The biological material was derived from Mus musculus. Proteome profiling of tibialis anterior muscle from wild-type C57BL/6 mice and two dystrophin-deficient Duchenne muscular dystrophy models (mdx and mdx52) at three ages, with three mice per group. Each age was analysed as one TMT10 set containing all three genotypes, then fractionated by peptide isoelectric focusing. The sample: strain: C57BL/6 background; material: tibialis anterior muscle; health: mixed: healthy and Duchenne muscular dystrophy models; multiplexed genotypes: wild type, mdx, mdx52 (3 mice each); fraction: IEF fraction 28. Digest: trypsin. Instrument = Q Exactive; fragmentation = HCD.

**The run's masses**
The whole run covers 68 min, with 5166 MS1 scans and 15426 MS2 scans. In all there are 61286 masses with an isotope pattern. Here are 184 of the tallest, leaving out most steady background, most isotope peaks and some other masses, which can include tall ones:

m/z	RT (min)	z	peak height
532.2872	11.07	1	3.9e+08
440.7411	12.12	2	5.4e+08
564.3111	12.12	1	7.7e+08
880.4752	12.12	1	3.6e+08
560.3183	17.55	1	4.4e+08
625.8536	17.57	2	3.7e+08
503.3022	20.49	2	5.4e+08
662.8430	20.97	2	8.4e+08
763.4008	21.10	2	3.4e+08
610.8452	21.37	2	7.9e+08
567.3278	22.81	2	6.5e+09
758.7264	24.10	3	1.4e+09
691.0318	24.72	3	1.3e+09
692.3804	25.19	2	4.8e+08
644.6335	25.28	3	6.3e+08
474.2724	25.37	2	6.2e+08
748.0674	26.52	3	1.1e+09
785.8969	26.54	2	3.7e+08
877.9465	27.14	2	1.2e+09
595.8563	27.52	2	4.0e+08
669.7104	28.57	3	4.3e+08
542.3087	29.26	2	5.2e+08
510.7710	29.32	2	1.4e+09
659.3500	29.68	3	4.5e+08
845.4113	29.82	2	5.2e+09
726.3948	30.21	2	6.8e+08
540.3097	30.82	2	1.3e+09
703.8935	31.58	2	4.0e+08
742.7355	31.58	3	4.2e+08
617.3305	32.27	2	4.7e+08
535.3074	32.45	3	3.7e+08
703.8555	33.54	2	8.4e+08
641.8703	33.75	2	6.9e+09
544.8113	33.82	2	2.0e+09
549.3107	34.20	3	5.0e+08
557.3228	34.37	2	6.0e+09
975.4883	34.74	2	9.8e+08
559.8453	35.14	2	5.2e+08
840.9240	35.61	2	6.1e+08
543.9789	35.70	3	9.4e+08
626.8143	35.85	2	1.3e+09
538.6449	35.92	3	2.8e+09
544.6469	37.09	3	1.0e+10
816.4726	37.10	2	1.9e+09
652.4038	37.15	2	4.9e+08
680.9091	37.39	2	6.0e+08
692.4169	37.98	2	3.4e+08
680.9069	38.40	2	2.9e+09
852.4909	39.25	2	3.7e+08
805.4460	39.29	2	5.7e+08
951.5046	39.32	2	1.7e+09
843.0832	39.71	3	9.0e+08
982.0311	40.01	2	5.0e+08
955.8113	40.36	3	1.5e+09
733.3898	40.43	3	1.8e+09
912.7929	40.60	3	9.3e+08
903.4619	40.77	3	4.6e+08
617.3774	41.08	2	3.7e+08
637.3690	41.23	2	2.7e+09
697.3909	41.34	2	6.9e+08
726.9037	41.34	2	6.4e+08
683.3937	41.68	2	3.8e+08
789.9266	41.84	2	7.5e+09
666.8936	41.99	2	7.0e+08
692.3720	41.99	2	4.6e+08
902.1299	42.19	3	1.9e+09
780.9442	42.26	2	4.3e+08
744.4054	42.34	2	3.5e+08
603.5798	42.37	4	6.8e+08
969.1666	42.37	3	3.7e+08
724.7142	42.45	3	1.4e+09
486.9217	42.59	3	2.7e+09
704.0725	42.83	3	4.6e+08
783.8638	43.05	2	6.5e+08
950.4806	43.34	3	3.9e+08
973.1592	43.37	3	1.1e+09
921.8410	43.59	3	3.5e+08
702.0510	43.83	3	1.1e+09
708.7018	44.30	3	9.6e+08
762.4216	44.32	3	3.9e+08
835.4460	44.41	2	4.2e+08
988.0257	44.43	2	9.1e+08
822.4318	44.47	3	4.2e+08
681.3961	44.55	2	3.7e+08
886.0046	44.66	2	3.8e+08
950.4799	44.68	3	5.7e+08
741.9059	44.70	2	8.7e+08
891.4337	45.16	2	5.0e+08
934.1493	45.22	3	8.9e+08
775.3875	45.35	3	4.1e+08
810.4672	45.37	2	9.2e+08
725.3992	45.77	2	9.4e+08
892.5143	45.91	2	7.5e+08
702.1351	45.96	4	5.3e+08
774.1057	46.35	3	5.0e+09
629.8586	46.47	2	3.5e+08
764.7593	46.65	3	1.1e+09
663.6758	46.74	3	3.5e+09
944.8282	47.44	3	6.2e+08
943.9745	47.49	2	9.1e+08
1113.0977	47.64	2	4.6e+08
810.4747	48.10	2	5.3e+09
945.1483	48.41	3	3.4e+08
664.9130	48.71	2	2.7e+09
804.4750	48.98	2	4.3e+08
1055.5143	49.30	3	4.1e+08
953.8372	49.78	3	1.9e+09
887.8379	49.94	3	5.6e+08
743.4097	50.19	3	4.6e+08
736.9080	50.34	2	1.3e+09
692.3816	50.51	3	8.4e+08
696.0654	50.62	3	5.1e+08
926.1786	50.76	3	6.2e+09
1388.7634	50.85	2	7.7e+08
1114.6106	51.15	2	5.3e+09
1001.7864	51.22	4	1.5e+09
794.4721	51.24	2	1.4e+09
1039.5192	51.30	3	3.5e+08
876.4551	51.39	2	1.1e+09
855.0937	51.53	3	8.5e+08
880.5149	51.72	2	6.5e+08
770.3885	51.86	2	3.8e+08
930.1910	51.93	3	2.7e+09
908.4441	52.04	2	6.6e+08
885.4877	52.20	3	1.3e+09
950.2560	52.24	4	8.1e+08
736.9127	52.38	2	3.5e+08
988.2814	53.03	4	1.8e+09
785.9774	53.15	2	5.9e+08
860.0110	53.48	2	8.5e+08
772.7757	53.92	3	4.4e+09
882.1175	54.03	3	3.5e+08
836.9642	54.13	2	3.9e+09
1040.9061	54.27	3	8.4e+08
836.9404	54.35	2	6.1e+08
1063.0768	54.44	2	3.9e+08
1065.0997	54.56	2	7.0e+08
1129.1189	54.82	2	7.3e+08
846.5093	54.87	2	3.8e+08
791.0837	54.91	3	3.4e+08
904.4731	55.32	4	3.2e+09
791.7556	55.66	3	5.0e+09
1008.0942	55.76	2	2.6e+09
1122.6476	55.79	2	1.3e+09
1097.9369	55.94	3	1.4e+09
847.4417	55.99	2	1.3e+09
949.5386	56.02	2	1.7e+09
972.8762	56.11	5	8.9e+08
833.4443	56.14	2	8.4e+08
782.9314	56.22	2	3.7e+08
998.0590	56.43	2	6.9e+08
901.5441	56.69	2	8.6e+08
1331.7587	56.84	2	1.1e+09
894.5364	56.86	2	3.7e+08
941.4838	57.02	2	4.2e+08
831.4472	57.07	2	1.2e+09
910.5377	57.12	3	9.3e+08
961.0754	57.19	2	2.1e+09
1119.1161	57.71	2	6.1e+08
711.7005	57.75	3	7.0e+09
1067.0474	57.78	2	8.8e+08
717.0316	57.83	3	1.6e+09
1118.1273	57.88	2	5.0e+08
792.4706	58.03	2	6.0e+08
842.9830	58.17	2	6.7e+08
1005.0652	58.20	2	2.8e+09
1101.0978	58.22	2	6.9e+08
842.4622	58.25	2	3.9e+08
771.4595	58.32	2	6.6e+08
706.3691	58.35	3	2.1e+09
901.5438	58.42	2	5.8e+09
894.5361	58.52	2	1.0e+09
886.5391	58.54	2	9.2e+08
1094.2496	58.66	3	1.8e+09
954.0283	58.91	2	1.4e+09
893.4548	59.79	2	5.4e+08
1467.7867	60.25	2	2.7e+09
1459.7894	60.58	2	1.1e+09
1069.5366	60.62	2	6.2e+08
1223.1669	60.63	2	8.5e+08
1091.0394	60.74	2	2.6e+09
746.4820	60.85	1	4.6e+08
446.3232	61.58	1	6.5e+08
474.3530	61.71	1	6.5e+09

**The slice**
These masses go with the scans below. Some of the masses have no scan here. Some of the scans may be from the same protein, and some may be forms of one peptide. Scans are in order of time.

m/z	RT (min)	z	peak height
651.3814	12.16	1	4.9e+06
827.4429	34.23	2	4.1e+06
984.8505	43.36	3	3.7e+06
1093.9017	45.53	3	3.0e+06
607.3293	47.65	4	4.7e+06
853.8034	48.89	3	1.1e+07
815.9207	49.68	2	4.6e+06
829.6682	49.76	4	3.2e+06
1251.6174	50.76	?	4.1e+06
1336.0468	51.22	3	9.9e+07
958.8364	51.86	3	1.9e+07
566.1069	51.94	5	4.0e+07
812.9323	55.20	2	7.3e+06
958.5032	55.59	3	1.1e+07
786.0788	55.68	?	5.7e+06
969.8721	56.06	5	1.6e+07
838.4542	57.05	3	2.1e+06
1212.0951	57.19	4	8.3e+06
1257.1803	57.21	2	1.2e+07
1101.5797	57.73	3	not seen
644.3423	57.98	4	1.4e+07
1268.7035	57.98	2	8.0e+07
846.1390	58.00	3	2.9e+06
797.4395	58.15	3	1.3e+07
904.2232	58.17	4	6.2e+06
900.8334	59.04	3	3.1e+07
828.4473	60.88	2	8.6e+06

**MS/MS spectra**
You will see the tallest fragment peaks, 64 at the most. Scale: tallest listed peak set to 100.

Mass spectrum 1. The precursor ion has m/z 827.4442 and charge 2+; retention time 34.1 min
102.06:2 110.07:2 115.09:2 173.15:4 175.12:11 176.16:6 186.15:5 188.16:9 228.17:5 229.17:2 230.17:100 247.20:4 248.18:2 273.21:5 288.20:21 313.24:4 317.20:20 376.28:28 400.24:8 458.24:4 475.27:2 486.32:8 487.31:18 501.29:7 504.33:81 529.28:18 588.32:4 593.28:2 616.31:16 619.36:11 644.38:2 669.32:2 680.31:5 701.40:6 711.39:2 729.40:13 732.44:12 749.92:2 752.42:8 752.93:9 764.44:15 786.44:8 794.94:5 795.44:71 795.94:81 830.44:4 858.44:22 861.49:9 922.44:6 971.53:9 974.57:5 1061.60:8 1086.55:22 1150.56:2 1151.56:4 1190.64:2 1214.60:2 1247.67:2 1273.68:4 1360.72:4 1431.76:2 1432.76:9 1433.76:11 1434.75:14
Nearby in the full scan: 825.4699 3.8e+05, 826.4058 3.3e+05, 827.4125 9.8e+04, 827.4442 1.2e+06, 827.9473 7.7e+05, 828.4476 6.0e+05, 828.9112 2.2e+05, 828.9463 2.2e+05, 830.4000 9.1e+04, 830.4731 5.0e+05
Matches:
1) (+229.16)-SM(+15.99)ESIEIDQK(+229.16) - 99%
Matched peaks: Imm-E at 102.06, tag ion at 230.17, b_1+ at 317.20, y_1+ at 376.28, b_2-CH4SO+ at 400.24, y_2-H2O+ at 486.32, y_2-NH3+ at 487.31, y_2+ at 504.33, b_3-CH4SO+ at 529.28, b_3+ at 593.28, b_4-CH4SO+ at 616.31, y_3+ at 619.36, b_4+ at 680.31, b_5-CH4SO+ at 729.40, y_4+ at 732.44, parent-CH4SO++ at 795.44, parent-CH4SO++ isotope at 795.94, b_6-CH4SO+ at 858.44, y_5+ at 861.49, b_6+ at 922.44, b_7-CH4SO+ at 971.53, y_6+ at 974.57, y_7+ at 1061.60, b_8-CH4SO+ at 1086.55, y_8+ at 1190.64, b_9-CH4SO+ at 1214.60, y_9-CH4SO+ at 1273.68

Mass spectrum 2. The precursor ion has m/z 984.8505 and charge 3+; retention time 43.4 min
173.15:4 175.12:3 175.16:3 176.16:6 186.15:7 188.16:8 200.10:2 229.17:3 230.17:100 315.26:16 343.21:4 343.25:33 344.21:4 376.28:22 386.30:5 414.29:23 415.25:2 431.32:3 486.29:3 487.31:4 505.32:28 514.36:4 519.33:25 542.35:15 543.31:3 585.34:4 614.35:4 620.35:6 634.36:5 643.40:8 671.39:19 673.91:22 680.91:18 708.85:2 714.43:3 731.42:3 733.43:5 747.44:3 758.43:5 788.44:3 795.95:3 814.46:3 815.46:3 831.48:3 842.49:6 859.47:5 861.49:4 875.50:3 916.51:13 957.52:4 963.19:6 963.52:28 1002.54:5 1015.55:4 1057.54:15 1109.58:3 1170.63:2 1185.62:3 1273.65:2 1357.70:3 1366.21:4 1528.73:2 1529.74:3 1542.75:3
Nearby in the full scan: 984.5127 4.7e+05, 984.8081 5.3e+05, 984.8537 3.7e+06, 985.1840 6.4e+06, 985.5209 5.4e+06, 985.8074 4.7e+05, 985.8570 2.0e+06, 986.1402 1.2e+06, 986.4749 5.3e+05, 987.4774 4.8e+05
Matches: not identified

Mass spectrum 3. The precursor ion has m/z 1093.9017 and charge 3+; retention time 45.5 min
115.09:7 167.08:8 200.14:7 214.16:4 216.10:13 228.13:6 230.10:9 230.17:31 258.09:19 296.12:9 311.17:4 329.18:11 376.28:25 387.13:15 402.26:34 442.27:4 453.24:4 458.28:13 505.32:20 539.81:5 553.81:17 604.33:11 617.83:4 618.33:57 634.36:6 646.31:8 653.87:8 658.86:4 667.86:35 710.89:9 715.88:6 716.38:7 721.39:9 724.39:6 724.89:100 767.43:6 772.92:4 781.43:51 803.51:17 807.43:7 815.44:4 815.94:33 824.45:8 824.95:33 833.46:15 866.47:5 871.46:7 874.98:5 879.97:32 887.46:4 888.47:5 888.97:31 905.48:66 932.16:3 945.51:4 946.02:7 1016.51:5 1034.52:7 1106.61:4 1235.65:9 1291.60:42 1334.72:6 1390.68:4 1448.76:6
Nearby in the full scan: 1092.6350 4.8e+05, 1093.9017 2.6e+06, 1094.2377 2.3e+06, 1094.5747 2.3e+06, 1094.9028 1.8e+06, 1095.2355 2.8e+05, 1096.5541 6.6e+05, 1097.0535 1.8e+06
Matches:
1) (+229.16)-TK(+229.16)DSSEEVNLSQIVPC(+57.02)EPSSEEK(+229.16) - 99%
Matched peaks: internal NL-CO at 200.14, internal SQ at 216.10, internal NL at 228.13, internal PC(+57.02)-CO at 230.10, tag ion at 230.17, internal PC(+57.02) at 258.09, internal LSQ-H2O at 311.17, internal LSQ at 329.18, y_1+ at 376.28, internal PC(+57.02)E at 387.13, b_3++ at 402.26, internal LSQI at 442.27, y_6++ at 453.24, y_2+ at 505.32, b_6++ at 553.81, b_7++ at 618.33, y_3+ at 634.36, y_9++ at 646.31, b_8-H2O++ at 658.86, b_8++ at 667.86, b_9-H2O++ at 715.88, b_9-NH3++ at 716.38, y_4+ at 721.39, b_9++ at 724.89, b_10-NH3++ at 772.92, b_10++ at 781.43, b_3+ at 803.51, b_11-H2O++ at 815.94, b_11++ at 824.95, b_12-H2O++ at 879.97, y_6-H2O+ at 887.46, b_12++ at 888.97, y_6+ at 905.48, b_13++ at 945.51, b_13++ isotope at 946.02, y_7-H2O+ at 1016.51, y_7+ at 1034.52, b_6+ at 1106.61, b_7+ at 1235.65, y_9+ at 1291.60, b_8+ at 1334.72, y_10+ at 1390.68, b_9+ at 1448.76

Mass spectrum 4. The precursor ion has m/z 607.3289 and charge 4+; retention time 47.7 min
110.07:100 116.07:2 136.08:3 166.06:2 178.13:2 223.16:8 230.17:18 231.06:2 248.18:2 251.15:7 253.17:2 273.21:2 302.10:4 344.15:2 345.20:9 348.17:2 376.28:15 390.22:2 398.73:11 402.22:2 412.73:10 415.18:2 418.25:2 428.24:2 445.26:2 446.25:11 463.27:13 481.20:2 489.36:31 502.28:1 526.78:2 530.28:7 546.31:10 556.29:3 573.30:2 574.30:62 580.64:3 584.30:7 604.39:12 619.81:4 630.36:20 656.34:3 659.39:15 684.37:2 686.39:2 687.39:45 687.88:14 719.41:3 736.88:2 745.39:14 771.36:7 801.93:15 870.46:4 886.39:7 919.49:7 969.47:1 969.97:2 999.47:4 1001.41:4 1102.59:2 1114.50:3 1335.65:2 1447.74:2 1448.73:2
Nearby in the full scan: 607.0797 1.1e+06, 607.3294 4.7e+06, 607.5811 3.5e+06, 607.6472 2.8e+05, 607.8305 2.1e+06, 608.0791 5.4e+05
Matches:
1) (+229.16)-DTQLHLDDALRGQ(+0.98)EDLK(+229.16) - 95%
Matched peaks: Imm-H at 110.07, internal LH-CO at 223.16, tag ion at 230.17, internal DD at 231.06, internal LH at 251.15, internal DDA at 302.10, internal LDD at 344.15, b_1+ at 345.20, y_1+ at 376.28, b_5++ at 412.73, internal LDDA at 415.18, a_2+ at 418.25, b_2-H2O+ at 428.24, b_2+ at 446.25, internal HLDD at 481.20, y_2+ at 489.36, b_7++ at 526.78, a_3+ at 546.31, b_3-H2O+ at 556.29, b_3+ at 574.30, y_13+++ at 580.64, b_8++ at 584.30, y_3+ at 604.39, b_9++ at 619.81, y_9++ at 630.36, a_4+ at 659.39, b_4+ at 687.39, y_10++ at 687.88, y_11-NH3++ at 736.88, y_11++ at 745.39, y_12++ at 801.93, y_13++ at 870.46, y_6+ at 919.49, b_15++ at 969.47, b_15++ isotope at 969.97

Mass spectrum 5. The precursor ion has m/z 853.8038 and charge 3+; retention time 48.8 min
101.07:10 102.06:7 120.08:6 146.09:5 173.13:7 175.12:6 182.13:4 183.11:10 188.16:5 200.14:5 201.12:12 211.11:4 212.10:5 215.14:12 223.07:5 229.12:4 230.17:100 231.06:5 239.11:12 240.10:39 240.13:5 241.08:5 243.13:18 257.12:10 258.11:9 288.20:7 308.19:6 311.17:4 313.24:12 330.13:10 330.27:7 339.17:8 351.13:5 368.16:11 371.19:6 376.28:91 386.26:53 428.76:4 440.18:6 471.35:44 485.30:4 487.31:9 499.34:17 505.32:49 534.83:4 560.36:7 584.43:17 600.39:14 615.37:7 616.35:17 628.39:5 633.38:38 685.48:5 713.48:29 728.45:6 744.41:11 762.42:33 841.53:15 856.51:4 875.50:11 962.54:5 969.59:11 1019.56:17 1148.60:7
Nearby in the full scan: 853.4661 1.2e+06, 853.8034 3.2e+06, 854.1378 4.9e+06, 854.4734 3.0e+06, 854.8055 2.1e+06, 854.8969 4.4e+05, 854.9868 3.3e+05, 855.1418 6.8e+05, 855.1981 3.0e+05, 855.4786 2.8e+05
Matches:
1) IK(+229.16)LEQQVDDLEGSLEQEK(+229.16) - 99%
Matched peaks: Imm-Q at 101.07, Imm-E at 102.06, internal SL-CO at 173.13, internal SL-H2O at 183.11, internal SL at 201.12, internal LE-CO at 215.14, internal DL at 229.12, tag ion at 230.17, internal DD at 231.06, internal EQ-H2O at 240.10, internal LE at 243.13, internal QQ at 257.12, internal EQ at 258.11, y_3-H2O++ at 308.19, internal VDD at 330.13, internal LEQ at 371.19, y_1+ at 376.28, b_2+ at 471.35, b_6++ at 485.30, y_2-H2O+ at 487.31, y_2+ at 505.32, b_7++ at 534.83, b_3+ at 584.43, internal K(+229.16)LE at 600.39, y_3-H2O+ at 615.37, y_3-NH3+ at 616.35, y_3+ at 633.38, a_4+ at 685.48, b_4+ at 713.48, internal K(+229.16)LEQ at 728.45, y_4-H2O+ at 744.41, y_4+ at 762.42, b_5+ at 841.53, y_5+ at 875.50, y_6+ at 962.54, b_6+ at 969.59, y_7+ at 1019.56, y_8+ at 1148.60

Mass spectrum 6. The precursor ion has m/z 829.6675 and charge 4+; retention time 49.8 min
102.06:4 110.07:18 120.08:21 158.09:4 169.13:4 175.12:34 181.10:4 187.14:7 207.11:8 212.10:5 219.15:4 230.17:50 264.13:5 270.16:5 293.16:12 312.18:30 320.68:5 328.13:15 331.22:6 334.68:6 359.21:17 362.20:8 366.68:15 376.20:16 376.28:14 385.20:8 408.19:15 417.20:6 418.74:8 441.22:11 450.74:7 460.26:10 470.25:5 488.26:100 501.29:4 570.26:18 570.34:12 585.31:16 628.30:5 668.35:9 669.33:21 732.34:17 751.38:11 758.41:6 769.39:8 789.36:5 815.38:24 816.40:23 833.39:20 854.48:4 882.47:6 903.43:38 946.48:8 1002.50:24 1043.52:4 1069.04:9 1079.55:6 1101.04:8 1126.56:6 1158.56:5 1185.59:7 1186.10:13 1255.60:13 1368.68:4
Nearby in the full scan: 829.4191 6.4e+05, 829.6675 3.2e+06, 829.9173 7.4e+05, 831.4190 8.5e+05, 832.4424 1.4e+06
Matches:
1) (+229.16)-EEPM(+15.99)TIPDK(+229.16)PNSEEEIVSFVEEHR - 99%
Matched peaks: Imm-E at 102.06, Imm-H at 110.07, Imm-F at 120.08, y_1-NH3+ at 158.09, y_1+ at 175.12, internal PN at 212.10, tag ion at 230.17, y_2+ at 312.18, a_1+ at 331.22, b_1+ at 359.21, y_3+ at 441.22, a_2+ at 460.26, b_2-H2O+ at 470.25, b_2+ at 488.26, y_4+ at 570.26, internal PDK(+229.16) at 570.34, b_3+ at 585.31, b_4-CH4SO+ at 668.35, y_5+ at 669.33, b_4+ at 732.34, b_9++ at 758.41, b_5-CH4SO+ at 769.39, b_5-H2O+ at 815.38, y_6+ at 816.40, b_5+ at 833.39, b_6-CH4SO+ at 882.47, y_7+ at 903.43, b_6+ at 946.48, y_8+ at 1002.50, b_7+ at 1043.52, y_16++ at 1079.55, b_15++ at 1101.04, b_8+ at 1158.56, y_18++ at 1185.59, y_18++ isotope at 1186.10

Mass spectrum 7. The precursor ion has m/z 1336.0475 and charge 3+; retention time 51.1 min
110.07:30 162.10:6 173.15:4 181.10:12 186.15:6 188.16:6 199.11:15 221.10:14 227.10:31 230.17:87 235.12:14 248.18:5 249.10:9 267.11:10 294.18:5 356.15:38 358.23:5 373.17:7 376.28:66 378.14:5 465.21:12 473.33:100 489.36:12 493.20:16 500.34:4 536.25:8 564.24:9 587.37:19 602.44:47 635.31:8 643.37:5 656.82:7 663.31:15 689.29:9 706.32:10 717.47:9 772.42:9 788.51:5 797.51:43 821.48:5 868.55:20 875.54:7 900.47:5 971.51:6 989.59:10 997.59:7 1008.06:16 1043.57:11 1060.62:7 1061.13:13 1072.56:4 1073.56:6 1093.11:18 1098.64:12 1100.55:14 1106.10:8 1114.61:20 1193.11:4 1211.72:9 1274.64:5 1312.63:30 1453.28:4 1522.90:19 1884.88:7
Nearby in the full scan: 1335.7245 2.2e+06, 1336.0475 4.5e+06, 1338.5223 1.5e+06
Matches:
1) (+229.16)-QREEQAEPDGTEVADK(+229.16)AAYLQNLNSADLLK(+229.16) as its M+2 isotope - 90%
2) (+229.16)-QREEQAEPDGTEVADK(+229.16)AAYLQN(+0.98)LNSADLLK(+229.16) as its M+1 isotope - 5%
Either deamidation, or the instrument picked a heavier isotope.
Matched peaks for the first candidate: tag ion at 230.17, b_1+ at 358.23, y_1+ at 376.28, y_2+ at 489.36, internal K(+229.16)AA at 500.34, y_3+ at 602.44, b_3+ at 643.37, b_9++ at 656.82, y_4+ at 717.47, b_4+ at 772.42, y_5+ at 788.51, y_6+ at 875.54, b_5+ at 900.47, b_6+ at 971.51, y_7+ at 989.59, y_15++ at 1060.62, y_15++ isotope at 1061.13, a_7+ at 1072.56, a_7+ isotope at 1073.56, b_7+ at 1100.55, b_9+ at 1312.63, b_15+ at 1884.88

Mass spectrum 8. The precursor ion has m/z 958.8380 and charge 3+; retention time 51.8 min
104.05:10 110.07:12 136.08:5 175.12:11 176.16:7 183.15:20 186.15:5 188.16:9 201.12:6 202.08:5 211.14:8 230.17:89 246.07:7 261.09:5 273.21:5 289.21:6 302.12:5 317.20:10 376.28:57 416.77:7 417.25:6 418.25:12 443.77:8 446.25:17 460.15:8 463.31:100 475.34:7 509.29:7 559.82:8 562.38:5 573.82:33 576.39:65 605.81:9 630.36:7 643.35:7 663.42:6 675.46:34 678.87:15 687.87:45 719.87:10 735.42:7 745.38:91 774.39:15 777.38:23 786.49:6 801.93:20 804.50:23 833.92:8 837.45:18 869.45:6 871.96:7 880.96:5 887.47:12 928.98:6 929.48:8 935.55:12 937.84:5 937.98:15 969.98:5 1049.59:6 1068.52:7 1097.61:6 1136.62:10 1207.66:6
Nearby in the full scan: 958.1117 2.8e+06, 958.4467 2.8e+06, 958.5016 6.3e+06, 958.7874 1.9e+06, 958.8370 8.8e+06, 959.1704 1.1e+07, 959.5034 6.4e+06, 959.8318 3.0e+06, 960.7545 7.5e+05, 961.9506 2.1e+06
Matches:
1) (+229.16)-SEMK(+229.16)M(+15.99)EIDDLASNMEVISK(+229.16) as its M+1 isotope - 60%
2) (+229.16)-SEM(+15.99)K(+229.16)MEIDDLASNMEVISK(+229.16) as its M+1 isotope - 40%
Same sequence; the site is what is uncertain.
Matched peaks for the first candidate: Imm-M at 104.05, internal IS at 201.12, internal SN at 202.08, tag ion at 230.17, internal EM at 261.09, a_1+ at 289.21, b_1+ at 317.20, y_1+ at 376.28, a_2+ at 418.25, b_2+ at 446.25, y_2+ at 463.31, y_3+ at 576.39, b_6++ at 605.81, y_4+ at 675.46, b_8++ at 719.87, b_9++ at 777.38, y_5-H2O+ at 786.49, y_5+ at 804.50, b_10++ at 833.92, b_11++ at 869.45, y_6+ at 935.55, b_13++ at 969.98, y_7+ at 1049.59, y_8+ at 1136.62, y_9+ at 1207.66

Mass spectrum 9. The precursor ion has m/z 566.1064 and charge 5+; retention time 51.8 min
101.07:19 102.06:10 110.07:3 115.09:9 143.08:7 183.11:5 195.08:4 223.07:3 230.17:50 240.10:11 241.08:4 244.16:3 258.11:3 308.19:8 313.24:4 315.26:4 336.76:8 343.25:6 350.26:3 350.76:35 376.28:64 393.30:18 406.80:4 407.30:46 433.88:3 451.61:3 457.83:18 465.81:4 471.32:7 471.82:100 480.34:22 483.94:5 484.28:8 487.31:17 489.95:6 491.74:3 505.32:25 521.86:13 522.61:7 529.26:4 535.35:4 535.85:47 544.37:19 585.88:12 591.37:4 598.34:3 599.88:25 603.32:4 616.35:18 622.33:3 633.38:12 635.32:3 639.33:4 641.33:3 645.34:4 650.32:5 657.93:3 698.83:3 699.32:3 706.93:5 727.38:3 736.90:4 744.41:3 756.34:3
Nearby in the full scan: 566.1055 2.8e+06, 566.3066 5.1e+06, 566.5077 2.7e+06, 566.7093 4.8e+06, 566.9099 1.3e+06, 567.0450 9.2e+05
Compared with scan 5, the neutral mass is about 267.11 Da heavier. The peaks in common include that scan's y_1+, y_2+ and y_3+.
Matches:
1) (+229.16)-IK(+229.16)LEQQVDDLEGSLEQEK(+229.16) with a calcium ion in place of two protons (+37.947 Da); the site is not settled - 90%
Matched peaks: Imm-Q at 101.07, Imm-E at 102.06, tag ion at 230.17, internal EQ-H2O at 240.10, y_2-H2O++ at 244.16, internal EQ at 258.11, y_3-H2O++ at 308.19, a_1+ at 315.26, b_1+ at 343.25, b_2++ at 350.76, y_1+ at 376.28, b_3++ at 407.30, b_4++ at 471.82, y_2-H2O+ at 487.31, y_6-H2O++ at 491.74, y_2+ at 505.32, y_7++ at 529.26, b_5++ at 535.85, b_6-NH3++ at 591.37, b_6++ at 599.88, y_3-NH3+ at 616.35, y_3+ at 633.38, y_9++ at 650.32, y_10-H2O++ at 698.83, y_10-NH3++ at 699.32, b_8++ at 706.93, y_11-H2O++ at 756.34

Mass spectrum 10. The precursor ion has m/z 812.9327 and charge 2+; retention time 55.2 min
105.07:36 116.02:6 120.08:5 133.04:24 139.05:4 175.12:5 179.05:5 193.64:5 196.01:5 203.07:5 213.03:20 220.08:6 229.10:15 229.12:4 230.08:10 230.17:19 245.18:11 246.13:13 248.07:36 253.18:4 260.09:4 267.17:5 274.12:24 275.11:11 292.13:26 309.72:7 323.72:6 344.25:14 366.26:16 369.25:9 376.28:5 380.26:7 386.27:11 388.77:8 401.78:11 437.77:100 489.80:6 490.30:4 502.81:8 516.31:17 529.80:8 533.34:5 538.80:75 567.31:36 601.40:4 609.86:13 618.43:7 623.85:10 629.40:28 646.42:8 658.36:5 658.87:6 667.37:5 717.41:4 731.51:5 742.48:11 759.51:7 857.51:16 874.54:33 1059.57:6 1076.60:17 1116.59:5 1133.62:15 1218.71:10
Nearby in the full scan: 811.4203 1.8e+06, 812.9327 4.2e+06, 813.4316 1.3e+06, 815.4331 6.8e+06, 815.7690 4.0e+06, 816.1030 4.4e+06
Matches:
1) (+229.16)-RFLLDSDGLSC(+57.02)L - 99%
Matched peaks: Imm-F at 120.08, Imm-C(cam) at 133.04, internal DS at 203.07, internal SC(+57.02)-CO at 220.08, internal LD at 229.12, tag ion at 230.17, internal SC(+57.02) at 248.07, internal SDG at 260.09, y_2-H2O+ at 274.12, y_2+ at 292.13, b_1+ at 386.27, b_2-NH3+ at 516.31, b_7-H2O++ at 529.80, b_2+ at 533.34, b_7++ at 538.80, b_8++ at 567.31, a_3+ at 618.43, b_9++ at 623.85, b_3-NH3+ at 629.40, b_3+ at 646.42, b_10-H2O++ at 658.36, b_10-H2O++ isotope at 658.87, b_10++ at 667.37, a_4+ at 731.51, b_4-NH3+ at 742.48, b_4+ at 759.51, b_5-NH3+ at 857.51, b_5+ at 874.54, b_7-NH3+ at 1059.57, b_7+ at 1076.60, b_8-NH3+ at 1116.59, b_8+ at 1133.62

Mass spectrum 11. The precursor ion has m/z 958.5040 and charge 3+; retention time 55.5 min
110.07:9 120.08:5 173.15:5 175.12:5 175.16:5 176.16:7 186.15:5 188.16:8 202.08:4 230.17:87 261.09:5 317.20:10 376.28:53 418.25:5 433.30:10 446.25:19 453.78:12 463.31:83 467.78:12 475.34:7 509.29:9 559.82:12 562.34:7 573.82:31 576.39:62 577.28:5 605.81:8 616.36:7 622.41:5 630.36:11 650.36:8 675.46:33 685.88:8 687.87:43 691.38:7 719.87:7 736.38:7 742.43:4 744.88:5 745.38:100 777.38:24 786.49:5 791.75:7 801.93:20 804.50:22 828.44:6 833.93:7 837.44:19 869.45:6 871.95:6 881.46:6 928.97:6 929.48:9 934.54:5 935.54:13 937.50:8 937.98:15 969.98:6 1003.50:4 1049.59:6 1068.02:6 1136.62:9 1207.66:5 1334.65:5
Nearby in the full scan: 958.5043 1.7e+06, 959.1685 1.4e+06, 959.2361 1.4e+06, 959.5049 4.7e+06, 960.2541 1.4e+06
Matches:
1) (+229.16)-SEMK(+229.16)M(+15.99)EIDDLASNMEVISK(+229.16) - 99%
Matched peaks: internal SN at 202.08, tag ion at 230.17, internal EM at 261.09, b_1+ at 317.20, y_1+ at 376.28, a_2+ at 418.25, b_2+ at 446.25, y_2+ at 463.31, b_4++ at 467.78, y_3+ at 576.39, b_3+ at 577.28, b_6++ at 605.81, y_4+ at 675.46, b_8++ at 719.87, b_9++ at 777.38, y_5-H2O+ at 786.49, y_5+ at 804.50, b_10++ at 833.93, b_11++ at 869.45, b_4+ at 934.54, y_6+ at 935.54, b_13++ at 969.98, y_7+ at 1049.59, y_8+ at 1136.62, y_9+ at 1207.66

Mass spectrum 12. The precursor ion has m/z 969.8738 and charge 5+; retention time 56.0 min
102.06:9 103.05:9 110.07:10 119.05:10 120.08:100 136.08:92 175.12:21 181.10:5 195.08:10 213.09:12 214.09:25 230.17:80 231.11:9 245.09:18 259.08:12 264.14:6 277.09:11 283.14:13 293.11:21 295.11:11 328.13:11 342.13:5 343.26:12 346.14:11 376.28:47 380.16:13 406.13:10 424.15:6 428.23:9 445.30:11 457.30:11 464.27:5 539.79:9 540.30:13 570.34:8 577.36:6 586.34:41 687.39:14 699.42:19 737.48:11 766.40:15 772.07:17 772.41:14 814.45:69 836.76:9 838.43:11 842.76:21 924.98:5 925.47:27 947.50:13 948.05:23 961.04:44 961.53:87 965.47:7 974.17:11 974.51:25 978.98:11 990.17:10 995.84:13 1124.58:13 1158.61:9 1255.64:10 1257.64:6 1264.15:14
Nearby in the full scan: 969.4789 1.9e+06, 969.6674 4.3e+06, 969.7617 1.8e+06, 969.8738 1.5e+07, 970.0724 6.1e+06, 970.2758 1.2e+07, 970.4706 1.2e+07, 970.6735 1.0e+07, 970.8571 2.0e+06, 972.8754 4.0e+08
Matches:
1) (+229.16)-LNEIDFYEAFMEEPM(+15.99)TIPDK(+229.16)PN(+0.98)SEEEIVSFVEEHRR - 25%
2) (+229.16)-LNEIDFYEAFM(+15.99)EEPMTIPDK(+229.16)PN(+0.98)SEEEIVSFVEEHRR - 20%
3) (+229.16)-LNEIDFYEAFM(+15.99)EEPMTIPDK(+229.16)PNSEEEIVSFVEEHRR as its M+1 isotope - 15%
Matched peaks for the first candidate: Imm-E at 102.06, Imm-H at 110.07, Imm-F at 120.08, Imm-Y at 136.08, y_1+ at 175.12, internal PD at 213.09, tag ion at 230.17, internal PM(+15.99) at 245.09, internal YE at 293.11, internal PM(+15.99)T-H2O at 328.13, b_1+ at 343.26, internal PM(+15.99)T at 346.14, b_2+ at 457.30, internal PDK(+229.16) at 570.34, b_3+ at 586.34, b_4+ at 699.42, y_17+++ at 772.41, b_5+ at 814.45, b_6+ at 961.53, y_23+++ at 995.84, b_7+ at 1124.58, y_9+ at 1158.61, y_19-NH3++ at 1255.64, y_19++ at 1264.15

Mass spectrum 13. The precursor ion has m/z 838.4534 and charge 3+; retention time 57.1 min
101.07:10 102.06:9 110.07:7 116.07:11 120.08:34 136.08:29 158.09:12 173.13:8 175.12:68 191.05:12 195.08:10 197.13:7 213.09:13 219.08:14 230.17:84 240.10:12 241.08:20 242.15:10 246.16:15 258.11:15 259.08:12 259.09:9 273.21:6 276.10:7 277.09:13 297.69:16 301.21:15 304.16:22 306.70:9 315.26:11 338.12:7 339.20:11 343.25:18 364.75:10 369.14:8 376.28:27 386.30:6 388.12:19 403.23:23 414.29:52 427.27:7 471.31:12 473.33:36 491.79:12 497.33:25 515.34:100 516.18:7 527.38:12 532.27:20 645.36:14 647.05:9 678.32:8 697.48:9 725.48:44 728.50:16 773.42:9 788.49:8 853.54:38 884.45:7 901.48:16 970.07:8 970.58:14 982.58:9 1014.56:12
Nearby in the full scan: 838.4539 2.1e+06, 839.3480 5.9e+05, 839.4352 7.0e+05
Matches:
1) (+229.16)-ALTPLQEEM(+15.99)AGLLQQIEVER - 99%
Matched peaks: Imm-Q at 101.07, Imm-E at 102.06, y_1-NH3+ at 158.09, y_1+ at 175.12, internal M(+15.99)A at 219.08, tag ion at 230.17, internal QE-H2O at 240.10, internal EE-H2O at 241.08, internal LQ at 242.15, internal QE at 258.11, internal EM(+15.99)-H2O at 259.08, internal EE at 259.09, a_1+ at 273.21, internal M(+15.99)AG at 276.10, internal EM(+15.99) at 277.09, b_1+ at 301.21, y_2+ at 304.16, internal PLQ at 339.20, a_2+ at 386.30, y_3+ at 403.23, b_2+ at 414.29, b_3-H2O+ at 497.33, b_3+ at 515.34, y_4+ at 532.27, y_5+ at 645.36, a_5+ at 697.48, b_5+ at 725.48, y_6+ at 773.42, b_6+ at 853.54, y_7-NH3+ at 884.45, y_7+ at 901.48, b_7+ at 982.58, y_8+ at 1014.56

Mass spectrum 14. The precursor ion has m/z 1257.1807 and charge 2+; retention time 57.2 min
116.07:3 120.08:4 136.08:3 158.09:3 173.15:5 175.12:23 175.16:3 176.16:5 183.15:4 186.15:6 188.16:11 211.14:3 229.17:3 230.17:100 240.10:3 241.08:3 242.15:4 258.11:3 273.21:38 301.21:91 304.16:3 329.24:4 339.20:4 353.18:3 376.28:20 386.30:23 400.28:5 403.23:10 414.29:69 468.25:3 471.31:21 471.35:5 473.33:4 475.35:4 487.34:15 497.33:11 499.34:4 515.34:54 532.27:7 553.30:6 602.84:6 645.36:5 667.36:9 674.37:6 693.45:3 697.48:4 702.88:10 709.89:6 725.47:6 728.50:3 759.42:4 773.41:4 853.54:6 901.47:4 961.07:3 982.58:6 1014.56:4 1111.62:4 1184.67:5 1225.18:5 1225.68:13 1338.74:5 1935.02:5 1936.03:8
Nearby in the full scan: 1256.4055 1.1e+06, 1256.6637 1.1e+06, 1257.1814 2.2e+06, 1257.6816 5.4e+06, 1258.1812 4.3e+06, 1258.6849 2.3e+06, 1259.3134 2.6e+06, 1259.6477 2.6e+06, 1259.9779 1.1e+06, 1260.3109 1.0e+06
Same neutral mass as scan 13, at another charge and at about the same time. Recurring here: scan 13's y_1+, y_2+, y_3+, y_4+, y_5+, y_6+, y_7+ and y_8+.
Matches:
1) (+229.16)-ALTPLQEEM(+15.99)AGLLQQIEVER - 99%
Matched peaks: y_1-NH3+ at 158.09, y_1+ at 175.12, internal PL-CO at 183.15, internal PL at 211.14, tag ion at 230.17, internal QE-H2O at 240.10, internal LQ at 242.15, internal QE at 258.11, a_1+ at 273.21, b_1+ at 301.21, y_2+ at 304.16, internal PLQ at 339.20, a_2+ at 386.30, y_3+ at 403.23, b_2+ at 414.29, internal PLQE at 468.25, a_3+ at 487.34, b_3-H2O+ at 497.33, b_3+ at 515.34, y_4+ at 532.27, y_5+ at 645.36, a_5+ at 697.48, b_5+ at 725.47, y_6+ at 773.41, b_6+ at 853.54, y_7+ at 901.47, b_7+ at 982.58, y_8+ at 1014.56, b_8+ at 1111.62, y_10+ at 1184.67, parent-CH4SO++ at 1225.18, y_12-CH4SO+ at 1338.74, y_17-CH4SO+ at 1935.02, y_17-CH4SO+ isotope at 1936.03

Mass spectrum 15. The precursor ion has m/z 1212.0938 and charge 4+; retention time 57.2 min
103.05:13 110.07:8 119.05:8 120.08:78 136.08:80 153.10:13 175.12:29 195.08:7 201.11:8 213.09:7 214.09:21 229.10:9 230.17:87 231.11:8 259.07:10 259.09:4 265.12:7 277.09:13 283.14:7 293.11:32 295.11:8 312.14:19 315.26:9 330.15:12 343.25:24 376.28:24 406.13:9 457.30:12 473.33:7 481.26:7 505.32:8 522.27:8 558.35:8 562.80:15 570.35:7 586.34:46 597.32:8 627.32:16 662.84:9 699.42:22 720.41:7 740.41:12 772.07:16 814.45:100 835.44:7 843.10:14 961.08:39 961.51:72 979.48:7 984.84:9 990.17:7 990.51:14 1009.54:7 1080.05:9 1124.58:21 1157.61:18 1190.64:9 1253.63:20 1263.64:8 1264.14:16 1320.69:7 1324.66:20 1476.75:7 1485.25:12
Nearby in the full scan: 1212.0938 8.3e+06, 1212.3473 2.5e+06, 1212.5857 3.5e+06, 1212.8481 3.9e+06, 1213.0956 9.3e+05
Matches:
1) (+229.16)-LNEIDFYEAFMEEPM(+15.99)TIPDK(+229.16)PNSEEEIVSFVEEHRR as its M+1 isotope - 40%
2) (+229.16)-LNEIDFYEAFM(+15.99)EEPMTIPDK(+229.16)PNSEEEIVSFVEEHRR as its M+1 isotope - 40%
Same sequence; the site is what is uncertain.
Matched peaks for the first candidate: Imm-H at 110.07, Imm-F at 120.08, Imm-Y at 136.08, y_1+ at 175.12, internal PD at 213.09, tag ion at 230.17, internal EE at 259.09, internal YE-CO at 265.12, internal YE at 293.11, a_1+ at 315.26, b_1+ at 343.25, b_2+ at 457.30, a_3+ at 558.35, internal PDK(+229.16) at 570.35, b_3+ at 586.34, y_4+ at 597.32, b_4+ at 699.42, y_17+++ at 772.07, b_5+ at 814.45, b_7+ at 1124.58, y_17++ at 1157.61, b_8+ at 1253.63, y_19++ at 1263.64, y_19++ isotope at 1264.14, b_9+ at 1324.66

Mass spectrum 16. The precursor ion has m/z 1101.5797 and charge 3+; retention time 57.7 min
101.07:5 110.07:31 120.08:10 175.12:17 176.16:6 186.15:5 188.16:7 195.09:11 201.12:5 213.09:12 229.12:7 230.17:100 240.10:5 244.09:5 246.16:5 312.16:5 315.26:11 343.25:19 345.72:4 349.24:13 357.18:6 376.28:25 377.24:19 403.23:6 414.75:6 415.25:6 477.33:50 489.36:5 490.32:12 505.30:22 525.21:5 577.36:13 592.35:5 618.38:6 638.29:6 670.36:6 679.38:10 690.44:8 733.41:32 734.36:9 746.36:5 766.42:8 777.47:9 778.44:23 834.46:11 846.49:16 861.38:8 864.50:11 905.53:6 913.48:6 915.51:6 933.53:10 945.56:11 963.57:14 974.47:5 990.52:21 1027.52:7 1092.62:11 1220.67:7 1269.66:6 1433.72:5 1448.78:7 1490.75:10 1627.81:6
Matches:
1) (+229.16)-LFSLSSVEQLDQVHGSNEIPDVYIVER - 99%
Matched peaks: Imm-Q at 101.07, Imm-H at 110.07, Imm-F at 120.08, y_1+ at 175.12, tag ion at 230.17, internal PDV at 312.16, a_1+ at 315.26, b_1+ at 343.25, internal VEQ at 357.18, y_3+ at 403.23, b_2+ at 490.32, b_3+ at 577.36, y_5+ at 679.38, b_4+ at 690.44, b_5+ at 777.47, y_6+ at 778.44, b_6-H2O+ at 846.49, b_6+ at 864.50, b_7-H2O+ at 945.56, b_7+ at 963.57, y_8+ at 990.52, b_17-NH3++ at 1027.52, b_8+ at 1092.62, b_9+ at 1220.67, y_12+ at 1433.72, b_11+ at 1448.78, y_13+ at 1490.75, y_14+ at 1627.81
Probable co-eluting peptide: (+229.16)-FQLDTVLQNFSSDTK(+229.16) (2+), giving y_1+ at 376.28, y_2+ at 477.33, b_2+ at 505.30, y_3+ at 592.35, b_3+ at 618.38, b_4+ at 733.41, y_5+ at 766.42, b_5+ at 834.46, y_6+ at 913.48, b_6+ at 933.53

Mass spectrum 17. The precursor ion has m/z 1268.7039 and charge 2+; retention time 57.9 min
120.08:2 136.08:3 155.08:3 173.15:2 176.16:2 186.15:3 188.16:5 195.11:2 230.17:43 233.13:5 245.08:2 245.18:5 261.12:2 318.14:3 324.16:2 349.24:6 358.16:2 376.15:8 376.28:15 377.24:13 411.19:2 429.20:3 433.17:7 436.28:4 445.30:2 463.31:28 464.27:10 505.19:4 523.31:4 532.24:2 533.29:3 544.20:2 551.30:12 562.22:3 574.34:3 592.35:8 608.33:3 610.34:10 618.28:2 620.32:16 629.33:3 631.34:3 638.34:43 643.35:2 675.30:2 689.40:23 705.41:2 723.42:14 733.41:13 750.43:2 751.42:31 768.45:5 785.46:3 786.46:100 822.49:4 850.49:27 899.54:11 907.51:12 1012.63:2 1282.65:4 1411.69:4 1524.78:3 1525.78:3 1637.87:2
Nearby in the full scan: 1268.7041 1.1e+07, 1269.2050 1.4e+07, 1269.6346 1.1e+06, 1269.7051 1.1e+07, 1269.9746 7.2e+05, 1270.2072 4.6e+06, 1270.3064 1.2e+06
Matches:
1) (+229.16)-FSSSIVGPYDEIILPPESK(+229.16) - 99%
Matched peaks: Imm-F at 120.08, Imm-Y at 136.08, internal GP at 155.08, internal PP at 195.11, tag ion at 230.17, internal PY-CO at 233.13, internal DE at 245.08, internal PY at 261.12, internal GPY at 318.14, internal PPE at 324.16, a_1+ at 349.24, internal DEI at 358.16, internal PYD at 376.15, y_1+ at 376.28, b_1+ at 377.24, internal PPES at 411.19, internal GPYD at 433.17, a_2+ at 436.28, y_2-H2O+ at 445.30, y_2+ at 463.31, b_2+ at 464.27, internal PYDE at 505.19, a_3+ at 523.31, b_3-H2O+ at 533.29, b_3+ at 551.30, y_3-H2O+ at 574.34, y_3+ at 592.35, a_4+ at 610.34, internal PYDEI at 618.28, b_4-H2O+ at 620.32, b_4+ at 638.34, y_4+ at 689.40, a_5+ at 723.42, b_5-H2O+ at 733.41, b_5+ at 751.42, y_5-H2O+ at 768.45, y_5+ at 786.46, a_6+ at 822.49, b_6+ at 850.49, y_6+ at 899.54, b_7+ at 907.51, y_7+ at 1012.63, b_10+ at 1282.65, b_11+ at 1411.69, b_12+ at 1524.78, b_12+ isotope at 1525.78, b_13+ at 1637.87

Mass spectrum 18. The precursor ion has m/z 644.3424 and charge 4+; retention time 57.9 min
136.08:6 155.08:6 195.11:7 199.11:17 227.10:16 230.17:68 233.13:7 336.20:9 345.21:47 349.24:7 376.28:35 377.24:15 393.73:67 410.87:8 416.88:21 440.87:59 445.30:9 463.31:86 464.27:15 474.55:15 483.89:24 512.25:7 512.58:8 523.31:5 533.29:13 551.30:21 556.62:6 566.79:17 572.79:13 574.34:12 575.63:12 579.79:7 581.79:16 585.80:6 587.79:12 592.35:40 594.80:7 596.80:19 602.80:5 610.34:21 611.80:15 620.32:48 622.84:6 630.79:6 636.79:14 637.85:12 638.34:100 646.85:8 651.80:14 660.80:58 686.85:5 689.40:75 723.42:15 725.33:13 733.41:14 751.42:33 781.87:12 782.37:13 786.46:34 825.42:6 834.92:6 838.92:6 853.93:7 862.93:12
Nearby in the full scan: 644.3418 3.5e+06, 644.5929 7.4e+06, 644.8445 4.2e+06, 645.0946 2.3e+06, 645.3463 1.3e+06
Compared with scan 17, the neutral mass is about 37.95 Da heavier. Shared peaks include scan 17's b_3+, b_4+, b_5+, y_1+, y_2+, y_3+, y_4+ and y_5+.
Matches:
1) (+229.16)-FSSSIVGPYDEIILPPESK(+229.16) plus a calcium ion in place of two protons (+37.947 Da), site not determined - 90%
Matched peaks: Imm-Y at 136.08, internal GP at 155.08, internal PP at 195.11, internal PE-CO at 199.11, internal PE at 227.10, tag ion at 230.17, y_4-H2O++ at 336.20, y_4++ at 345.21, a_1+ at 349.24, y_1+ at 376.28, b_1+ at 377.24, y_5++ at 393.73, y_2-H2O+ at 445.30, y_2+ at 463.31, b_2+ at 464.27, a_3+ at 523.31, b_3-H2O+ at 533.29, b_3+ at 551.30, y_3-H2O+ at 574.34, y_3+ at 592.35, a_4+ at 610.34, b_4-H2O+ at 620.32, b_4+ at 638.34, y_4+ at 689.40, a_5+ at 723.42, b_5-H2O+ at 733.41, b_5+ at 751.42, y_5+ at 786.46, y_12-H2O++ at 825.42, y_13-H2O++ at 853.93, y_13++ at 862.93

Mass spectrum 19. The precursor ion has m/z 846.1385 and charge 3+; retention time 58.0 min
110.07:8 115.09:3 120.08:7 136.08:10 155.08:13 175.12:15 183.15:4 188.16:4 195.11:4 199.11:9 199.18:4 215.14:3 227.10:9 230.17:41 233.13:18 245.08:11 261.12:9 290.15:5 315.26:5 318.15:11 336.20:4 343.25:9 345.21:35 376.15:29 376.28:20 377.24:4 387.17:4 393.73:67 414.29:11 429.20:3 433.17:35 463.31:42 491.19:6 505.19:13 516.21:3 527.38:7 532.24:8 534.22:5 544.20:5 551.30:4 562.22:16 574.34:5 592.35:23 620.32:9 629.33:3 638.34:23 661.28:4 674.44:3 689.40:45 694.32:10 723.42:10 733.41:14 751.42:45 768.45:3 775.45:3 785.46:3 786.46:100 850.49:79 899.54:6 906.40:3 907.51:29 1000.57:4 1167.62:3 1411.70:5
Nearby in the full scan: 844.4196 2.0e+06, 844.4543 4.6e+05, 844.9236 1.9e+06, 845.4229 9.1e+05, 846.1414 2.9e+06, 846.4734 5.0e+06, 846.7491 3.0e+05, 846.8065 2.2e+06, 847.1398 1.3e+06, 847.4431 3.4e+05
The same neutral mass as scan 17, in a different charge state and at about the same time. The peaks in common include scan 17's b_7+, b_11+, y_1+, y_2+, y_3+, y_4+, y_5+ and y_6+.
Matches:
1) (+229.16)-FSSSIVGPYDEIILPPESK(+229.16) - 99%
Matched peaks: Imm-F at 120.08, Imm-Y at 136.08, internal GP at 155.08, internal PP at 195.11, internal PE-CO at 199.11, internal PE at 227.10, tag ion at 230.17, internal PY-CO at 233.13, internal DE at 245.08, internal PY at 261.12, internal GPY at 318.15, y_4-H2O++ at 336.20, y_4++ at 345.21, internal PYD at 376.15, y_1+ at 376.28, b_1+ at 377.24, y_5++ at 393.73, internal GPYD at 433.17, y_2+ at 463.31, internal PYDE at 505.19, b_3+ at 551.30, y_3-H2O+ at 574.34, y_3+ at 592.35, b_4-H2O+ at 620.32, b_4+ at 638.34, y_4+ at 689.40, a_5+ at 723.42, b_5-H2O+ at 733.41, b_5+ at 751.42, y_5-H2O+ at 768.45, y_5+ at 786.46, b_6+ at 850.49, y_6+ at 899.54, b_7+ at 907.51, b_9+ at 1167.62, b_11+ at 1411.70

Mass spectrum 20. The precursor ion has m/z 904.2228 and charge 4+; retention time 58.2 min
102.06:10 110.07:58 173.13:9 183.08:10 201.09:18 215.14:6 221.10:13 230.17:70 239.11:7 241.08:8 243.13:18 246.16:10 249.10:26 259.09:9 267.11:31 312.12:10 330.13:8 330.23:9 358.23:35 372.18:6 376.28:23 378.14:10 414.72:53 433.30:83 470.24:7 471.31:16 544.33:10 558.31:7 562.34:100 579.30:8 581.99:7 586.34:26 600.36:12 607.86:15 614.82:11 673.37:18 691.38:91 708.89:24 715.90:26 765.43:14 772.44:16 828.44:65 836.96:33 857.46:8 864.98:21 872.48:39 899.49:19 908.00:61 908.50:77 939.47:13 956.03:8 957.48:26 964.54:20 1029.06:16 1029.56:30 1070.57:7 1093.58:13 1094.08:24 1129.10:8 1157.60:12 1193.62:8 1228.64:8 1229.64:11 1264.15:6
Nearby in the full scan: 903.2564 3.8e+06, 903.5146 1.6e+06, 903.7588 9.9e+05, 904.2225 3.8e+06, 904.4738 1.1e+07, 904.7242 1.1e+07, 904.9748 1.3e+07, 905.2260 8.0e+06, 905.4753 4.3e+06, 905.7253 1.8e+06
Matches:
1) (+229.16)-QIEQEK(+229.16)SELQ(+0.98)AALEEAEASLEHEEGK(+229.16) - 98%
Matched peaks: Imm-E at 102.06, Imm-H at 110.07, internal Q(+0.98)A at 201.09, internal IE-CO at 215.14, tag ion at 230.17, internal EH-CO at 239.11, internal EE-H2O at 241.08, internal IE at 243.13, internal EH-H2O at 249.10, internal EE at 259.09, internal EH at 267.11, internal EEA-H2O at 312.12, internal EEA at 330.13, a_1+ at 330.23, b_1+ at 358.23, internal ELQ(+0.98) at 372.18, y_1+ at 376.28, y_5++ at 414.72, y_2+ at 433.30, y_6-H2O++ at 470.24, b_2+ at 471.31, y_3-H2O+ at 544.33, y_3+ at 562.34, y_8++ at 579.30, b_3+ at 600.36, b_6++ at 607.86, y_9++ at 614.82, y_4-H2O+ at 673.37, y_4+ at 691.38, b_8++ at 715.90, b_9++ at 772.44, y_5+ at 828.44, b_10++ at 836.96, b_5+ at 857.46, b_11++ at 872.48, b_12-NH3++ at 899.49, b_12++ at 908.00, b_12++ isotope at 908.50, y_6-H2O+ at 939.47, b_13-NH3++ at 956.03, y_6+ at 957.48, b_13++ at 964.54, b_14++ at 1029.06, b_14++ isotope at 1029.56, y_7+ at 1070.57, b_15++ at 1093.58, b_15++ isotope at 1094.08, b_16++ at 1129.10, y_8+ at 1157.60, b_17++ at 1193.62, y_9+ at 1228.64, y_9+ isotope at 1229.64, b_19-NH3++ at 1264.15

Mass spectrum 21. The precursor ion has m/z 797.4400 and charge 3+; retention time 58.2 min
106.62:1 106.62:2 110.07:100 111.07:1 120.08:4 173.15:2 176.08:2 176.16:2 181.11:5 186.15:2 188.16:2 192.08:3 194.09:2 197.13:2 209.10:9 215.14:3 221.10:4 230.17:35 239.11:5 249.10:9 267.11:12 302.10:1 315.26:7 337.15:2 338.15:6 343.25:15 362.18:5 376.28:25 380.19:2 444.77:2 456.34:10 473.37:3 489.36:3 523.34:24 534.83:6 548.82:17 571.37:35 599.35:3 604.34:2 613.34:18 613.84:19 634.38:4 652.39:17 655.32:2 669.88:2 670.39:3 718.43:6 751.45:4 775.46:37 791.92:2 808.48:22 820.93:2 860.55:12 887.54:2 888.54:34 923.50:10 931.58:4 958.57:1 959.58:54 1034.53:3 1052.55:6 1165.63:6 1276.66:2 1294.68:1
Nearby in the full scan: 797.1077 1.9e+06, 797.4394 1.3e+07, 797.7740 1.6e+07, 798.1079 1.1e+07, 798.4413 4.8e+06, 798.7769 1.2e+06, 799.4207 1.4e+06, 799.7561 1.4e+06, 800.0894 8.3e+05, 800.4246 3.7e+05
Matches:
1) (+229.16)-LIDFGLAHEIEDGVEFK(+229.16) - 99%
Matched peaks: Imm-H at 110.07, Imm-F at 120.08, internal AH-CO at 181.11, internal AH at 209.10, tag ion at 230.17, internal HE-CO at 239.11, internal HE-H2O at 249.10, internal HE at 267.11, internal EDG at 302.10, a_1+ at 315.26, internal AHE at 338.15, b_1+ at 343.25, internal HEI-H2O at 362.18, y_1+ at 376.28, internal HEI at 380.19, b_2+ at 456.34, y_2+ at 523.34, b_8++ at 548.82, b_3+ at 571.37, b_9-H2O++ at 604.34, b_9++ at 613.34, b_9++ isotope at 613.84, y_3-H2O+ at 634.38, y_3+ at 652.39, b_10++ at 669.88, b_4+ at 718.43, y_4+ at 751.45, b_5+ at 775.46, b_12++ at 791.92, y_5+ at 808.48, a_6+ at 860.55, b_6+ at 888.54, y_6+ at 923.50, a_7+ at 931.58, b_7+ at 959.58, y_7-H2O+ at 1034.53, y_7+ at 1052.55, y_8+ at 1165.63, y_9-H2O+ at 1276.66, y_9+ at 1294.68

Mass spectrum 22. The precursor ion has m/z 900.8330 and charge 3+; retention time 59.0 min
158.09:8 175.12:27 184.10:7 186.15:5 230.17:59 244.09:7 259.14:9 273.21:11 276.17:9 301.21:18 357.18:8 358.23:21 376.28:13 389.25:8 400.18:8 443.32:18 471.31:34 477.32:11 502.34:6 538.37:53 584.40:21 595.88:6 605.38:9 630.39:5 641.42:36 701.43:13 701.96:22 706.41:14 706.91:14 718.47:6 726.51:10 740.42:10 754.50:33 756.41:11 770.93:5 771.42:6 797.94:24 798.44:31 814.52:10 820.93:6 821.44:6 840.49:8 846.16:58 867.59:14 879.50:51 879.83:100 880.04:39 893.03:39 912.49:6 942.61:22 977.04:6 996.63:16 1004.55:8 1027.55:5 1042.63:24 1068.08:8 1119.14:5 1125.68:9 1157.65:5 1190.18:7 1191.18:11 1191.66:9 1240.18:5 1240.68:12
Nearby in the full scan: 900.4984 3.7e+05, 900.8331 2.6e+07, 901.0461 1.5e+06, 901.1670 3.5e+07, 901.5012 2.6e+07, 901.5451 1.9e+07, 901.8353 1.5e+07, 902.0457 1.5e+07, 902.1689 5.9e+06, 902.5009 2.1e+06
Matches:
1) (+229.16)-AGLLGLLEEM(+15.99)RDDK(+100.02)LAQLITR - 85%
Matched peaks: y_1-NH3+ at 158.09, y_1+ at 175.12, tag ion at 230.17, y_2-NH3+ at 259.14, a_1+ at 273.21, y_2+ at 276.17, b_1+ at 301.21, b_2+ at 358.23, y_3+ at 389.25, a_3+ at 443.32, b_3+ at 471.31, y_4+ at 502.34, b_4+ at 584.40, y_5+ at 630.39, b_5+ at 641.42, y_6+ at 701.43, a_6+ at 726.51, b_6+ at 754.50, y_7+ at 814.52, b_13-H2O++ at 820.93, b_13-H2O++ isotope at 821.44, b_7+ at 867.59, parent-CH4SO+++ at 879.50, parent-CH4SO+++ isotope at 879.83, b_8+ at 996.63, y_8+ at 1042.63, b_9+ at 1125.68, y_9+ at 1157.65

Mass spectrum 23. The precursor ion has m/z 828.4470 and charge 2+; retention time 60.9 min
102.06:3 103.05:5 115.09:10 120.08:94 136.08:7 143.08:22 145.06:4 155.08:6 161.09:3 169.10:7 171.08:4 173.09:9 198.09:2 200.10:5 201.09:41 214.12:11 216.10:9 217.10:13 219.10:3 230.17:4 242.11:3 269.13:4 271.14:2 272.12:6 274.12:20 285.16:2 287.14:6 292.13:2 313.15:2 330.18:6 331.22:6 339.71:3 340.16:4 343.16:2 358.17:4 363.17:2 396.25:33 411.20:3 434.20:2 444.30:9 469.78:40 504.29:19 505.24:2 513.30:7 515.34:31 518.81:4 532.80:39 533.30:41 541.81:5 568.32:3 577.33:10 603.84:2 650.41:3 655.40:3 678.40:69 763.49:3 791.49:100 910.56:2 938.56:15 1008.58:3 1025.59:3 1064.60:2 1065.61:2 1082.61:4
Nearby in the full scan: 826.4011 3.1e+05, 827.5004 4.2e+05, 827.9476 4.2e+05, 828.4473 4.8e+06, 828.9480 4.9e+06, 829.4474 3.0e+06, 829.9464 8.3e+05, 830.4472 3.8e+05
Matches:
1) (+229.16)-TLAYLFSGAAAAAEA - 99%
Matched peaks: Imm-E at 102.06, internal AA-CO at 115.09, Imm-F at 120.08, Imm-Y at 136.08, internal AA at 143.08, internal SG at 145.06, internal SGA-H2O at 198.09, internal GAA at 200.10, y_2-H2O+ at 201.09, internal AAA at 214.12, internal SGA at 216.10, y_2+ at 219.10, tag ion at 230.17, internal GAAA at 271.14, y_3-H2O+ at 272.12, internal FSG-H2O at 274.12, internal AAAA at 285.16, internal SGAA at 287.14, internal FSG at 292.13, b_1+ at 331.22, y_4-H2O+ at 343.16, internal FSGA at 363.17, b_2+ at 444.30, b_3+ at 515.34, a_4+ at 650.41, b_4+ at 678.40, a_5+ at 763.49, b_5+ at 791.49, a_6+ at 910.56, b_6+ at 938.56, b_7+ at 1025.59, b_8-H2O+ at 1064.60, b_8-H2O+ isotope at 1065.61, b_8+ at 1082.61

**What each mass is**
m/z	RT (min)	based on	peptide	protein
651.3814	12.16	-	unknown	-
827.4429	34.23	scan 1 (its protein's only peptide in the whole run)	(+229.16)-SM(+15.99)ESIEIDQK(+229.16)	Map2k7 (rests on one peptide)
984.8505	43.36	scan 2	unknown	-
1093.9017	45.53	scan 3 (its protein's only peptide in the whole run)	(+229.16)-TK(+229.16)DSSEEVNLSQIVPC(+57.02)EPSSEEK(+229.16)	Spart (rests on one peptide)
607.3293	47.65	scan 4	(+229.16)-DTQLHLDDALRGQ(+0.98)EDLK(+229.16)	Myh1 (or a close relative)
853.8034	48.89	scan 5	IK(+229.16)LEQQVDDLEGSLEQEK(+229.16)	Myh1 (or a close relative)
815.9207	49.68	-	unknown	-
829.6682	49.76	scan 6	(+229.16)-EEPM(+15.99)TIPDK(+229.16)PNSEEEIVSFVEEHR	Casq1
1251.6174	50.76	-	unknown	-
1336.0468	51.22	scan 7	(+229.16)-QREEQAEPDGTEVADK(+229.16)AAYLQNLNSADLLK(+229.16) as its M+2 isotope	Myh1
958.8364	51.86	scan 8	(+229.16)-SEMK(+229.16)M(+15.99)EIDDLASNMEVISK(+229.16) as its M+1 isotope (site uncertain)	Myh1
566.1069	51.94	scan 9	(+229.16)-IK(+229.16)LEQQVDDLEGSLEQEK(+229.16) with a calcium ion in place of two protons (+37.947 Da); the site is not settled	Myh1 (or a close relative)
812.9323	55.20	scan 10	(+229.16)-RFLLDSDGLSC(+57.02)L	Mrpl46
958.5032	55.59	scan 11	(+229.16)-SEMK(+229.16)M(+15.99)EIDDLASNMEVISK(+229.16)	Myh1
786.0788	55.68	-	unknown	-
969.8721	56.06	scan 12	(+229.16)-LNEIDFYEAFMEEPM(+15.99)TIPDK(+229.16)PN(+0.98)SEEEIVSFVEEHRR (only a guess)	Casq1, if the peptide is right
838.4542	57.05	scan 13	(+229.16)-ALTPLQEEM(+15.99)AGLLQQIEVER	Mrpl46
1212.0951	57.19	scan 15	(+229.16)-LNEIDFYEAFMEEPM(+15.99)TIPDK(+229.16)PNSEEEIVSFVEEHRR as its M+1 isotope (only a guess)	Casq1, if the peptide is right
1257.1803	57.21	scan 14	(+229.16)-ALTPLQEEM(+15.99)AGLLQQIEVER	Mrpl46
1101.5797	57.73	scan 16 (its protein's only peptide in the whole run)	(+229.16)-LFSLSSVEQLDQVHGSNEIPDVYIVER	Wipi1 (rests on one peptide)
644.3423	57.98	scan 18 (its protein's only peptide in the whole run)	(+229.16)-FSSSIVGPYDEIILPPESK(+229.16) with a calcium ion in place of two protons (+37.947 Da); the site is not settled	Fahd2a (rests on one peptide)
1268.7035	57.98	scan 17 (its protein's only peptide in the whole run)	(+229.16)-FSSSIVGPYDEIILPPESK(+229.16)	Fahd2a (rests on one peptide)
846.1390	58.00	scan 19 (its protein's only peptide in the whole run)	(+229.16)-FSSSIVGPYDEIILPPESK(+229.16)	Fahd2a (rests on one peptide)
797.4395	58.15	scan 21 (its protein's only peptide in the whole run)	(+229.16)-LIDFGLAHEIEDGVEFK(+229.16)	Dapk2 (rests on one peptide)
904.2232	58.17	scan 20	(+229.16)-QIEQEK(+229.16)SELQ(+0.98)AALEEAEASLEHEEGK(+229.16)	Myh1
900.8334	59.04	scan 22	(+229.16)-AGLLGLLEEM(+15.99)RDDK(+100.02)LAQLITR	Myh1 (or a close relative)
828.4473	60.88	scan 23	(+229.16)-TLAYLFSGAAAAAEA	Myh1

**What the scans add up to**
- Scans 4, 5, 7, 8, 9, 11, 20, 22 and 23: 7 peptides of Myosin-1 (Myh1, Q5SX40). These scans cover residues 371-400, 619-633, 774-794, 1032-1049, 1229-1247, 1539-1564 and 1659-1675 of its 1942 residues. 3 of the peptides could also come from a close relative.
- Scans 10, 13 and 14: 2 peptides of Large ribosomal subunit protein mL46 (Mrpl46, Q9EQI8). These scans cover residues 60-79 and 272-283 of its 283 residues.